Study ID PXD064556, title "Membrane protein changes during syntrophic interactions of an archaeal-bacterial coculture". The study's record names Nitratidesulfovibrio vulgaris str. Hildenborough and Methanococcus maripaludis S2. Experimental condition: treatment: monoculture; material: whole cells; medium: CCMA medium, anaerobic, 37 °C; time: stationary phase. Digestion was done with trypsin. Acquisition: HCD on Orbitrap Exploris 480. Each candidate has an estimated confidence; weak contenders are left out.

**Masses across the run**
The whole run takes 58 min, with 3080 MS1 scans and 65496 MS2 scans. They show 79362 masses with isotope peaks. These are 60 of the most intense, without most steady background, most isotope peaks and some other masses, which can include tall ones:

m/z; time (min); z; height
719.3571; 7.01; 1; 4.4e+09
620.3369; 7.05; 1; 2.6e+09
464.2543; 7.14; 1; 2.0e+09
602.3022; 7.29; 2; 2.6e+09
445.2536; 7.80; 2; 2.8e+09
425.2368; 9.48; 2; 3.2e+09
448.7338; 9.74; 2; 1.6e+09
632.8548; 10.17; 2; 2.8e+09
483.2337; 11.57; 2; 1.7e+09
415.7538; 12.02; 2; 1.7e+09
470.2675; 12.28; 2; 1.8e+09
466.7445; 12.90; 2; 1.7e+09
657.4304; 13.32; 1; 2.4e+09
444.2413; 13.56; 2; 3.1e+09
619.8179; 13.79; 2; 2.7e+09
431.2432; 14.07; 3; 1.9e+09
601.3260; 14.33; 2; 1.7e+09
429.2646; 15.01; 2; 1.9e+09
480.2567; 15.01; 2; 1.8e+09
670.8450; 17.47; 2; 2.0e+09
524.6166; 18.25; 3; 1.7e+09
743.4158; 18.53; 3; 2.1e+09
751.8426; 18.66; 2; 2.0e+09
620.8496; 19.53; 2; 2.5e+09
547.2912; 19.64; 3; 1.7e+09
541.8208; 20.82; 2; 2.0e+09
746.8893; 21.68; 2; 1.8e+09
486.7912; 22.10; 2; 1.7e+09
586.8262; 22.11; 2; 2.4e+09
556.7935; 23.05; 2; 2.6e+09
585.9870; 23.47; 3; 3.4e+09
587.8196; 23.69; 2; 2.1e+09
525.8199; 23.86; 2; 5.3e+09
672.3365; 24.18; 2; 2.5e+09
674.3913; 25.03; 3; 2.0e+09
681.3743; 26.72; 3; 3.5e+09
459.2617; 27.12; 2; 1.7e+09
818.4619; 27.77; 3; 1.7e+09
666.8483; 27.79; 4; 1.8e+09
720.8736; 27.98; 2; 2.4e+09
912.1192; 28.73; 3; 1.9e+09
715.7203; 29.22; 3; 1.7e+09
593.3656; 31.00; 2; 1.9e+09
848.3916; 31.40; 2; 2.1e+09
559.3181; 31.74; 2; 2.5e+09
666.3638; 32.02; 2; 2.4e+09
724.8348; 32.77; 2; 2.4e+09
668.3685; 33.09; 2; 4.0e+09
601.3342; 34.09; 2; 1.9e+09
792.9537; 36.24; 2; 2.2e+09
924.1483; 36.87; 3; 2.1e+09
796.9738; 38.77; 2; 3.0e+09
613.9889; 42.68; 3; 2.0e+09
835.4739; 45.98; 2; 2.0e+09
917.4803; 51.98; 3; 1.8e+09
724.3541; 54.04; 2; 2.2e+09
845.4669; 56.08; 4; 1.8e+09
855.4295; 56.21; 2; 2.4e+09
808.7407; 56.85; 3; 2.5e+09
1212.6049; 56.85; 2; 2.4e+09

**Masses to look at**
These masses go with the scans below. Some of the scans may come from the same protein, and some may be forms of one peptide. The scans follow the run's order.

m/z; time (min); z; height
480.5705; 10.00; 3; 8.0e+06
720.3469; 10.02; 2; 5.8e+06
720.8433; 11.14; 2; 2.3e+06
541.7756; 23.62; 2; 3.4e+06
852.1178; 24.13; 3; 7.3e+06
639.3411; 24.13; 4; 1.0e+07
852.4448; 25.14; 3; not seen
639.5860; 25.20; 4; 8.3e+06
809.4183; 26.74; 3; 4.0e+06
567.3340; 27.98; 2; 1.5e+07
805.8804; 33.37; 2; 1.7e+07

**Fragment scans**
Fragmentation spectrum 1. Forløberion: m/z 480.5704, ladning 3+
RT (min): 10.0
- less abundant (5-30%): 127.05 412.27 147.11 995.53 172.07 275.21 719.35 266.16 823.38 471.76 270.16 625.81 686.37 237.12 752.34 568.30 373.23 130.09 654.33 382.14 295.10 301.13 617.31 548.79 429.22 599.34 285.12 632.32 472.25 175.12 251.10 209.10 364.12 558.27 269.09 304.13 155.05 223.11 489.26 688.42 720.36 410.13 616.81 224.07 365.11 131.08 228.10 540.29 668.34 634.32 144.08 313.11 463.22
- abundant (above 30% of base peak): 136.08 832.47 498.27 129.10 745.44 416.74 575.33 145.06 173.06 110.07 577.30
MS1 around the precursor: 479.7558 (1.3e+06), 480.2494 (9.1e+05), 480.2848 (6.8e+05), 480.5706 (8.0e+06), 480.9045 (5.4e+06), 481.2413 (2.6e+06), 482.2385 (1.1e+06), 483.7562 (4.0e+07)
Plausible peptides:
1. DGNGTYSGIYHKK - 0.99
Fragment assignments: imm Y at 136.08; y7 at 832.47; y8++ at 498.27; y1-H2O at 129.10; y6 at 745.44; y7++ at 416.74; y4 at 575.33; a2 at 145.06; b2 at 173.06; imm H at 110.07; y10++ at 577.30; y3 at 412.27; y1 at 147.11; y8 at 995.53; internal-GN at 172.07; y2 at 275.21; internal-HK at 266.16; y11-NH3++ at 625.81; y10-H2O++ at 568.30; y6++ at 373.23; y1-NH3 at 130.09; y12-NH3++ at 654.33; internal-YH at 301.13; y9++ at 548.79; internal-YHK at 429.22; internal-YS at 251.10; b3-H2O at 269.09; b2-H2O at 155.05; internal-YS-CO at 223.11; y8-H2O++ at 489.26; internal-GN-CO at 144.08

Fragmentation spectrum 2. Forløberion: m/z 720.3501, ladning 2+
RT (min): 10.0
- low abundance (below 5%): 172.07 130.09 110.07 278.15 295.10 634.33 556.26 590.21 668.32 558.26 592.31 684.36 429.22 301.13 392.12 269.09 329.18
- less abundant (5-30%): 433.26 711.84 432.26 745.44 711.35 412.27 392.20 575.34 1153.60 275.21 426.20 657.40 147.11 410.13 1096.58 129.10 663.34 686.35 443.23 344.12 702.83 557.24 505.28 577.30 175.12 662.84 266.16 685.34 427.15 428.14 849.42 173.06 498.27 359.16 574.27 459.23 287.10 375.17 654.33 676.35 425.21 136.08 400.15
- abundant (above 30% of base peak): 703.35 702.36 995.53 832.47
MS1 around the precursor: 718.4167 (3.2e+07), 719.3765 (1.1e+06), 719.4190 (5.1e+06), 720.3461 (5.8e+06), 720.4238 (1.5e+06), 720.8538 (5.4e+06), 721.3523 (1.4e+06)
The same neutral mass as scan 1, at another charge and at about the same time. Shared peaks include scan 1's y2, y3, y4, y6, y7, y8, y8++ and y10++.
Plausible peptides:
1. DGNGTYSGIYHKK - 0.99
Fragment assignments: y8 at 995.53; y7 at 832.47; precursor-NH3++ at 711.84; y6 at 745.44; precursor-H2O++ at 711.35; y3 at 412.27; y4 at 575.34; y10 at 1153.60; y2 at 275.21; y1 at 147.11; y9 at 1096.58; y1-H2O at 129.10; y12++ isotope at 663.34; b4 at 344.12; y10++ at 577.30; y12++ at 662.84; internal-HK at 266.16; b5-NH3 at 428.14; b2 at 173.06; y8++ at 498.27; b3 at 287.10; y12-NH3++ at 654.33; imm Y at 136.08; internal-GN at 172.07; y1-NH3 at 130.09; imm H at 110.07; y11++ at 634.33; internal-YHK at 429.22; internal-YH at 301.13; b3-H2O at 269.09

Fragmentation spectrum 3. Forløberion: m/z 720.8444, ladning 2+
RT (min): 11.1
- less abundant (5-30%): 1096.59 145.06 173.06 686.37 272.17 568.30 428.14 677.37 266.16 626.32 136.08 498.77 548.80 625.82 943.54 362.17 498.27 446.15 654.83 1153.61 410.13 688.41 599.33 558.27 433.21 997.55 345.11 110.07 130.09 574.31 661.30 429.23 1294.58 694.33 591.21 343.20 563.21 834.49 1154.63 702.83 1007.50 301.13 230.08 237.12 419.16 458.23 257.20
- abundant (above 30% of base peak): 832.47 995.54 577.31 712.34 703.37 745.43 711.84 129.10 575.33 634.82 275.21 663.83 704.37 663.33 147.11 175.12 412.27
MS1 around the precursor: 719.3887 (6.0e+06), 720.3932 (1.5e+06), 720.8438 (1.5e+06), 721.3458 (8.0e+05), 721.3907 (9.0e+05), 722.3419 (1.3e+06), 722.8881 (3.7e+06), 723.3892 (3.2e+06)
Relative to scan 1, the neutral mass is about 0.98 Da heavier. Recurring here: that scan's y3, y4, y6, y7, y8, y8++, y9++ and y10++.
Plausible peptides:
1. DGN[Deamidated]GTYSGIYHKK - 0.99
Fragment assignments: y7 at 832.47; y8 at 995.54; y10++ at 577.31; precursor-NH3++ at 712.34; y6 at 745.43; precursor-H2O++ at 711.84; y1-H2O at 129.10; y4 at 575.33; y11++ at 634.82; y2 at 275.21; y12++ isotope at 663.83; y12++ at 663.33; y1 at 147.11; y3 at 412.27; y9 at 1096.59; a2 at 145.06; b2 at 173.06; y10-H2O++ at 568.30; b5-H2O at 428.14; internal-HK at 266.16; y11-H2O++ isotope at 626.32; imm Y at 136.08; y8++ isotope at 498.77; y9++ at 548.80; y11-H2O++ at 625.82; y8++ at 498.27; b5 at 446.15; y10 at 1153.61; y5 at 688.41; b4 at 345.11; imm H at 110.07; y1-NH3 at 130.09; internal-YHK at 429.23; b12 at 1294.58; b6-H2O at 591.21; internal-YH at 301.13; internal-GN[Deamidated]G at 230.08; y2-H2O at 257.20

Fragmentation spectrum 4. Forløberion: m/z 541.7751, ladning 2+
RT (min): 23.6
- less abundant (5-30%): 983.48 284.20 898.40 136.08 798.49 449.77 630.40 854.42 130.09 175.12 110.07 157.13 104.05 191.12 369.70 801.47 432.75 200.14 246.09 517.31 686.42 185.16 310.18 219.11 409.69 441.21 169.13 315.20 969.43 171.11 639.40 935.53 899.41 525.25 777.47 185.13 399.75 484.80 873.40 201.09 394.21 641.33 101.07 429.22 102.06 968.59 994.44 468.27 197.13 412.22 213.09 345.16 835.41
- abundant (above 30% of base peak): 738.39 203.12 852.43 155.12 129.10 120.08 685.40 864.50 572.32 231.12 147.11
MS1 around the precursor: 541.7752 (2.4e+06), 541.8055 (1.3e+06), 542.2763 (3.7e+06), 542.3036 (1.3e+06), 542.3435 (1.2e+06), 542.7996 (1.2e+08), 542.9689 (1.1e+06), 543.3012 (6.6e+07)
Plausible peptides:
1. VMNPVTMYK - 0.99
Fragment assignments: y6 at 738.39; a2 at 203.12; y7 at 852.43; y1-H2O at 129.10; b2 at 231.12; y1 at 147.11; y8 at 983.48; imm Y at 136.08; y1-NH3 at 130.09; imm M at 104.05; y6++ at 369.70; y2 at 310.18; y3 at 441.21; y5 at 641.33; internal-PVTM at 429.22; internal-NPVT at 412.22; b3 at 345.16

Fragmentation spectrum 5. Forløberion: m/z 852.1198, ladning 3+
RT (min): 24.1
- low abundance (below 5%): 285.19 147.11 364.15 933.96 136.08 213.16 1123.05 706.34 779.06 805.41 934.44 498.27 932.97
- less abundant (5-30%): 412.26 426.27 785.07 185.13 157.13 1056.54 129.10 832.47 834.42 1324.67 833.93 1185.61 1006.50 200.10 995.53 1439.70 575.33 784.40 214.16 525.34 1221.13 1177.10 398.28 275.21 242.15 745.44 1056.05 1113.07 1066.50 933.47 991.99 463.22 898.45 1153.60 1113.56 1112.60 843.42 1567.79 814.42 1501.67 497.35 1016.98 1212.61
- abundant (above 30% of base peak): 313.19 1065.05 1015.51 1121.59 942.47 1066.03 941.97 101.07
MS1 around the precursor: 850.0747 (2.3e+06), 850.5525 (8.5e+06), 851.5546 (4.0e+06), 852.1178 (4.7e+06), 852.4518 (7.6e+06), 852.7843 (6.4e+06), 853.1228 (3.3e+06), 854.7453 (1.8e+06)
Relative to scan 1, this peptide measures about 1114.65 Da heavier. The peaks in common include scan 1's y1, y2, y4, y6, y7, y8 and y8++.
Plausible peptides:
1. IAQIVFSEVKDGNGTYSGIYHKK - 0.99
Fragment assignments: b3 at 313.19; y19++ at 1065.05; y18++ at 1015.51; y20++ at 1121.59; y17++ isotope at 942.47; y17++ at 941.97; imm Q at 101.07; b4 at 426.27; b2 at 185.13; a2 at 157.13; y19-NH3++ at 1056.54; y1-H2O at 129.10; y7 at 832.47; y12 at 1324.67; y15++ at 833.93; y21++ at 1185.61; y18-H2O++ at 1006.50; internal-AQ at 200.10; y8 at 995.53; y13 at 1439.70; y4 at 575.33; y14++ at 784.40; internal-QI-CO at 214.16; b5 at 525.34; y22++ at 1221.13; y21-NH3++ at 1177.10; a4 at 398.28; y2 at 275.21; internal-QI at 242.15; y6 at 745.44; y20-NH3++ at 1113.07; y17-H2O++ isotope at 933.47; internal-VFSE at 463.22; y16++ at 898.45; y10 at 1153.60; y14 at 1567.79; y22+++ at 814.42; a5 at 497.35; y22-NH3++ at 1212.61; a3 at 285.19; y1 at 147.11; internal-FSE at 364.15; imm Y at 136.08; internal-IV at 213.16; y8++ at 498.27; y17-H2O++ at 932.97

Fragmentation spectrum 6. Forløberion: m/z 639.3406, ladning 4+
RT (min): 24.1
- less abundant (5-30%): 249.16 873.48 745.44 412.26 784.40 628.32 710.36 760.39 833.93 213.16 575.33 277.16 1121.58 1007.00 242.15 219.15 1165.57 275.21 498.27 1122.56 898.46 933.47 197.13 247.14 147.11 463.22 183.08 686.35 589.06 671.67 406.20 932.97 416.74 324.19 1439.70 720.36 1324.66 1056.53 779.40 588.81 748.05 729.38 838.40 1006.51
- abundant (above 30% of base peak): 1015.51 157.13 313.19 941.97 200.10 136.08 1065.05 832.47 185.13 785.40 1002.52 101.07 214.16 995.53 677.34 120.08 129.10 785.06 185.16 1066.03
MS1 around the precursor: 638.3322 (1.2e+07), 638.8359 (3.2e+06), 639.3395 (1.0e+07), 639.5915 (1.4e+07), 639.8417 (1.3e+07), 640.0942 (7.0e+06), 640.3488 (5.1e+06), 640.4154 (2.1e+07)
The same neutral mass as scan 5, in a different charge state and at about the same time. Recurring here: that scan's y13, y14++, y15++, y16++, y17++, y18++, y19++ and y20++.
Plausible peptides:
1. IAQIVFSEVKDGNGTYSGIYHKK - 0.99
Fragment assignments: y18++ at 1015.51; a2 at 157.13; b3 at 313.19; y17++ at 941.97; internal-AQ at 200.10; imm Y at 136.08; y19++ at 1065.05; y7 at 832.47; b2 at 185.13; imm Q at 101.07; internal-QI-CO at 214.16; y8 at 995.53; y18+++ at 677.34; imm F at 120.08; y1-H2O at 129.10; internal-IV-CO at 185.16; internal-IY-CO at 249.16; y6 at 745.44; y3 at 412.26; y14++ at 784.40; y17+++ at 628.32; y19+++ at 710.36; y15++ at 833.93; internal-IV at 213.16; y4 at 575.33; internal-IY at 277.16; y20++ at 1121.58; y18-NH3++ at 1007.00; internal-QI at 242.15; internal-VF-CO at 219.15; y2 at 275.21; y8++ at 498.27; y16++ at 898.46; y17-NH3++ at 933.47; internal-VF at 247.14; y1 at 147.11; internal-VFSE at 463.22; y17-H2O++ at 932.97; y7++ at 416.74; y13 at 1439.70; y13++ at 720.36; y12 at 1324.66; y19-NH3++ at 1056.53; y20+++ at 748.05; y18-H2O++ at 1006.51

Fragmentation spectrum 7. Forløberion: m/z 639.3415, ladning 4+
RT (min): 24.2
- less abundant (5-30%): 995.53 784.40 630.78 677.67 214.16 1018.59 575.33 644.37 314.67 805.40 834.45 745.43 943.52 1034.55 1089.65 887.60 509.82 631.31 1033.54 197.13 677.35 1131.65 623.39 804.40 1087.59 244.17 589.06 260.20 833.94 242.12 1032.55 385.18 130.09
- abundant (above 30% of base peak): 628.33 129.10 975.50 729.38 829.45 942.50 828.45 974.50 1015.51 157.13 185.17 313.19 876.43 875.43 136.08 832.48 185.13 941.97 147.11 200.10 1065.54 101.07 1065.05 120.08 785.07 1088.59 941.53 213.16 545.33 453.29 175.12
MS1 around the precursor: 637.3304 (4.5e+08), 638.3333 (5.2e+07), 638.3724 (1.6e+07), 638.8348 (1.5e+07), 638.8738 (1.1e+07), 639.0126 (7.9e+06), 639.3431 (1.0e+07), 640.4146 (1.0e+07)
Same neutral mass as scan 5, in a different charge state and at about the same time. Shared peaks include scan 5's y6, y7, y8, y14++, y15++, y17++, y18++ and y19++.
Plausible peptides:
1. IAQIVFSEVKDGNGTYSGIYHKK - 0.99
Fragment assignments: y1-H2O at 129.10; y18++ at 1015.51; a2 at 157.13; b3 at 313.19; imm Y at 136.08; y7 at 832.48; b2 at 185.13; y17++ at 941.97; y1 at 147.11; imm Q at 101.07; y19++ at 1065.05; imm F at 120.08; y8 at 995.53; y14++ at 784.40; y18+++ isotope at 677.67; y4 at 575.33; y6 at 745.43; y18+++ at 677.35; y15++ at 833.94; y1-NH3 at 130.09
Probably co-isolated: VKFEDNAAVIVTPEGTPK/3 at m/z 639.01, with y2 at 244.17; y6 at 628.33; y7 at 729.38; y8 at 828.45; b8 at 875.43; y9 at 941.53; b9 at 974.50

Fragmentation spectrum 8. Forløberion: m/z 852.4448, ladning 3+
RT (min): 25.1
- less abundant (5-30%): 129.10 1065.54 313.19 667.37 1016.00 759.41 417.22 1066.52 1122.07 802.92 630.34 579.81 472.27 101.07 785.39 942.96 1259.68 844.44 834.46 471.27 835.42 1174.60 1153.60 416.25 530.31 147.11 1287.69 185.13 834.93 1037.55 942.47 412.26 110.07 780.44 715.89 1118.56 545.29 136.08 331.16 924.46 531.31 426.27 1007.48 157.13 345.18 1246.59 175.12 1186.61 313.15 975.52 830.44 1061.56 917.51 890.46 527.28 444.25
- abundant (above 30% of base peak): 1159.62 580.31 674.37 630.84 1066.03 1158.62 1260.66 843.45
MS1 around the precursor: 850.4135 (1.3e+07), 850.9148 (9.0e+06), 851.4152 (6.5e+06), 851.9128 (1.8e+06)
Relative to scan 5, this peptide measures about 0.97 Da heavier. Recurring here: scan 5's b2, b3, b4, y1 and y10. Shifted by that mass, divided by the ion's charge: scan 5's y17++ to 942.47, y18++ to 1016.00, y19++ to 1065.54, y20++ to 1122.07.
Plausible peptides:
1. IAQIVFSEVKDGN[Deamidated]GTYSGIYHKK - 0.85
Fragment assignments: y1-H2O at 129.10; y19++ at 1065.54; b3 at 313.19; y18++ at 1016.00; y20++ at 1122.07; imm Q at 101.07; y17++ isotope at 942.96; y10 at 1153.60; y1 at 147.11; b12 at 1287.69; b2 at 185.13; y17++ at 942.47; y3 at 412.26; imm H at 110.07; imm Y at 136.08; b4 at 426.27; y18-NH3++ at 1007.48; a2 at 157.13

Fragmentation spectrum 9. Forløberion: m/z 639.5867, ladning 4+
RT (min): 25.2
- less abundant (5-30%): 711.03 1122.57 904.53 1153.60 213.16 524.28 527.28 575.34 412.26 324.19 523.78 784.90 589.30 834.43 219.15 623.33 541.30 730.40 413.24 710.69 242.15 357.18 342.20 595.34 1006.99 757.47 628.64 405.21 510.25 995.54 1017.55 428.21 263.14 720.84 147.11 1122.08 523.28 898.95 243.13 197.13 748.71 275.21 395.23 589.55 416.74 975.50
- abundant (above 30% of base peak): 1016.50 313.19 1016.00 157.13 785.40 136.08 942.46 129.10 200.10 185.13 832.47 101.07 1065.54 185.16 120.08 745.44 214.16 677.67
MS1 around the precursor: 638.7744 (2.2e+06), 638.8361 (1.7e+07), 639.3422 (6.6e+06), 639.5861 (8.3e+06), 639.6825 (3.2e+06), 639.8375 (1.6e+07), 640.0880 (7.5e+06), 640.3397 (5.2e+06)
The same neutral mass as scan 8, in a different charge state and at about the same time. The peaks in common include that scan's b3, y1, y3, y10, y17++, y18++, y19++ and y20++.
Plausible peptides:
1. IAQIVFSEVKDGN[Deamidated]GTYSGIYHKK - 0.95
Fragment assignments: y18++ isotope at 1016.50; b3 at 313.19; y18++ at 1016.00; a2 at 157.13; imm Y at 136.08; y17++ at 942.46; y1-H2O at 129.10; internal-AQ at 200.10; b2 at 185.13; y7 at 832.47; imm Q at 101.07; y19++ at 1065.54; internal-IV-CO at 185.16; imm F at 120.08; y6 at 745.44; internal-QI-CO at 214.16; y18+++ at 677.67; y19+++ isotope at 711.03; y20++ isotope at 1122.57; y10 at 1153.60; internal-IV at 213.16; y4 at 575.34; y3 at 412.26; y14++ at 784.90; y15++ at 834.43; y19+++ at 710.69; internal-QI at 242.15; y18-H2O++ at 1006.99; y17+++ at 628.64; y8 at 995.54; y13++ at 720.84; y1 at 147.11; y20++ at 1122.08; y16++ at 898.95; y2 at 275.21; y7++ at 416.74

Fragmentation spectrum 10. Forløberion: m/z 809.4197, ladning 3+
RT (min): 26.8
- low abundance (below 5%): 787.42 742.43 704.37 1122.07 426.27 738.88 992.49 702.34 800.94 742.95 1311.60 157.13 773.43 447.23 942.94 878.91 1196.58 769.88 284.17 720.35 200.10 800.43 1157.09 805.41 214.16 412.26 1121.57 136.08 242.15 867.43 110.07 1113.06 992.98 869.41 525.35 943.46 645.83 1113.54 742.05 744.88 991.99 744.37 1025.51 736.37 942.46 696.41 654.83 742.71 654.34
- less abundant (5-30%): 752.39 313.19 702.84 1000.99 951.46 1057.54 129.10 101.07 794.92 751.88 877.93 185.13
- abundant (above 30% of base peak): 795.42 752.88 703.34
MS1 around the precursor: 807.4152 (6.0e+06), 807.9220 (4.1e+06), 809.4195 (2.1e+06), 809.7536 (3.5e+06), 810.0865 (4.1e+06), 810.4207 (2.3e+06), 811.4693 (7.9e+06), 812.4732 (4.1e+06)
Against scan 6, this peptide measures about 128.10 Da lighter. Recurring here: scan 6's b2 and b3. Shifted by that mass: that scan's y3 to 284.17 (y2 here), y4 to 447.23 (y3 here), y7 to 704.37 (y6 here), y8 to 867.43 (y7 here), y12 to 1196.58 (y11 here).
Plausible peptides:
1. IAQIVFSEVKDGNGTYSGIYHK - 0.99
Fragment assignments: b3 at 313.19; y18++ at 1000.99; y17++ at 951.46; y19++ at 1057.54; y1-H2O at 129.10; imm Q at 101.07; y16++ at 877.93; b2 at 185.13; y6 at 704.37; y20++ isotope at 1122.07; b4 at 426.27; y18-NH3++ at 992.49; y12 at 1311.60; a2 at 157.13; y3 at 447.23; y17-NH3++ at 942.94; y11 at 1196.58; y14++ at 769.88; y2 at 284.17; y13++ at 720.35; y21++ at 1157.09; internal-AQIV at 412.26; y20++ at 1121.57; imm Y at 136.08; y7 at 867.43; imm H at 110.07; y20-NH3++ at 1113.06; y16-NH3++ at 869.41; b5 at 525.35; y18-H2O++ at 991.99; y9 at 1025.51; y17-H2O++ at 942.46

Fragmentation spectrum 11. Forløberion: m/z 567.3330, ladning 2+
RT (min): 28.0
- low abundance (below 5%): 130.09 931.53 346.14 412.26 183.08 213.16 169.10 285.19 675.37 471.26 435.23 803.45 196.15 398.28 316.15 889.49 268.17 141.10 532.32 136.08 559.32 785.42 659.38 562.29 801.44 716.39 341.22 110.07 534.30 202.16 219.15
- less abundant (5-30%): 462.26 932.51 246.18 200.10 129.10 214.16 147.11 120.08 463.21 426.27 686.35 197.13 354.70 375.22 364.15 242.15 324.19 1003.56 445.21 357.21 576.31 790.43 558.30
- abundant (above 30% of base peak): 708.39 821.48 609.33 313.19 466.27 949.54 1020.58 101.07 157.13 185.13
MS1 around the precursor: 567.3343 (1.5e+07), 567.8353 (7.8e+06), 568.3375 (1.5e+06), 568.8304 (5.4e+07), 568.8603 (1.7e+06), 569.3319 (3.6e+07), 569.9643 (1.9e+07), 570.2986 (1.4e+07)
Relative to scan 10, the neutral mass is about 1292.59 Da lighter. Shared peaks include that scan's b2, b3 and b4. Moved by the same mass, divided by the ion's charge: that scan's y18++ to 354.70 (y6++ here).
Plausible peptides:
1. IAQIVFSEVK - 0.99
Fragment assignments: y6 at 708.39; y7 at 821.48; y5 at 609.33; b3 at 313.19; y8-H2O++ at 466.27; y8 at 949.54; y9 at 1020.58; imm Q at 101.07; a2 at 157.13; b2 at 185.13; y4 at 462.26; y8-NH3 at 932.51; y2 at 246.18; internal-AQ at 200.10; y1-H2O at 129.10; internal-QI-CO at 214.16; y1 at 147.11; imm F at 120.08; b4 at 426.27; y6++ at 354.70; y3 at 375.22; internal-FSE at 364.15; internal-QI at 242.15; y9-NH3 at 1003.56; y3-H2O at 357.21; y1-NH3 at 130.09; y8-H2O at 931.53; internal-FSE-H2O at 346.14; internal-AQIV at 412.26; internal-IV at 213.16; a3 at 285.19; a4 at 398.28; internal-SEV at 316.15; internal-QIV at 341.22

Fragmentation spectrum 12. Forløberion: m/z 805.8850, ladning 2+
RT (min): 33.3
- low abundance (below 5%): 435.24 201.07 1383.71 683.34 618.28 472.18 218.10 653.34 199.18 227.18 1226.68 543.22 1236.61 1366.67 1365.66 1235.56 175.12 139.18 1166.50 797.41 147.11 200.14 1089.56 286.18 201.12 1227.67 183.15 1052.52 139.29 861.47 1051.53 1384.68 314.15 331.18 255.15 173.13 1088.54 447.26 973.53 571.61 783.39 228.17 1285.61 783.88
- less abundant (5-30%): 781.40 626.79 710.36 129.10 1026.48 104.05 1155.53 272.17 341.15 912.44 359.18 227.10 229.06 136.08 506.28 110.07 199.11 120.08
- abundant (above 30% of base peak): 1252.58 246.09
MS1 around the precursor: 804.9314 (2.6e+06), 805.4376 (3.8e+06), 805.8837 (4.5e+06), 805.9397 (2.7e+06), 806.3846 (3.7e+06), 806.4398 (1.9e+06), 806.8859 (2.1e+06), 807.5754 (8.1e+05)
Plausible peptides:
1. MNIPENMAGFAYPR - 0.90
Fragment assignments: y11 at 1252.58; b2 at 246.09; y7 at 781.40; y11++ at 626.79; y6 at 710.36; y9 at 1026.48; imm M at 104.05; y10 at 1155.53; y2 at 272.17; internal-PEN at 341.15; y8 at 912.44; b3 at 359.18; internal-PE at 227.10; b2-NH3 at 229.06; imm Y at 136.08; y4 at 506.28; internal-PE-CO at 199.11; imm F at 120.08; y3 at 435.24; y12++ at 683.34; y11-NH3++ at 618.28; internal-PENM at 472.18; a2 at 218.10; y5 at 653.34; y12 isotope at 1366.67; y12 at 1365.66; y11-NH3 at 1235.56; y1 at 175.12; a3 at 331.18; y2-NH3 at 255.15

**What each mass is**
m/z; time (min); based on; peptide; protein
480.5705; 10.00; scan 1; DGNGTYSGIYHKK; dut
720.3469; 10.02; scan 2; DGNGTYSGIYHKK; dut
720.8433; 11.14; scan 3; DGN[Deamidated]GTYSGIYHKK; dut
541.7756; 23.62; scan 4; VMNPVTMYK; dut
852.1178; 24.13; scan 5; IAQIVFSEVKDGNGTYSGIYHKK; dut
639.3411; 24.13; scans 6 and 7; IAQIVFSEVKDGNGTYSGIYHKK; dut
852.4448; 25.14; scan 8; IAQIVFSEVKDGN[Deamidated]GTYSGIYHKK; dut
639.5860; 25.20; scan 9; IAQIVFSEVKDGN[Deamidated]GTYSGIYHKK; dut
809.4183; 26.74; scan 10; IAQIVFSEVKDGNGTYSGIYHK; dut
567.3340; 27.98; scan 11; IAQIVFSEVK; dut
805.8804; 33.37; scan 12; MNIPENMAGFAYPR; dut

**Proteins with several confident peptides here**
- Scans 1, 2, 3, 4, 5, 6, 7, 8, 9, 10, 11 and 12: 6 peptides of dUTP diphosphatase (dut, Q6LYB6). These scans cover residues 80-93, 122-130 and 134-156 of its 156 residues.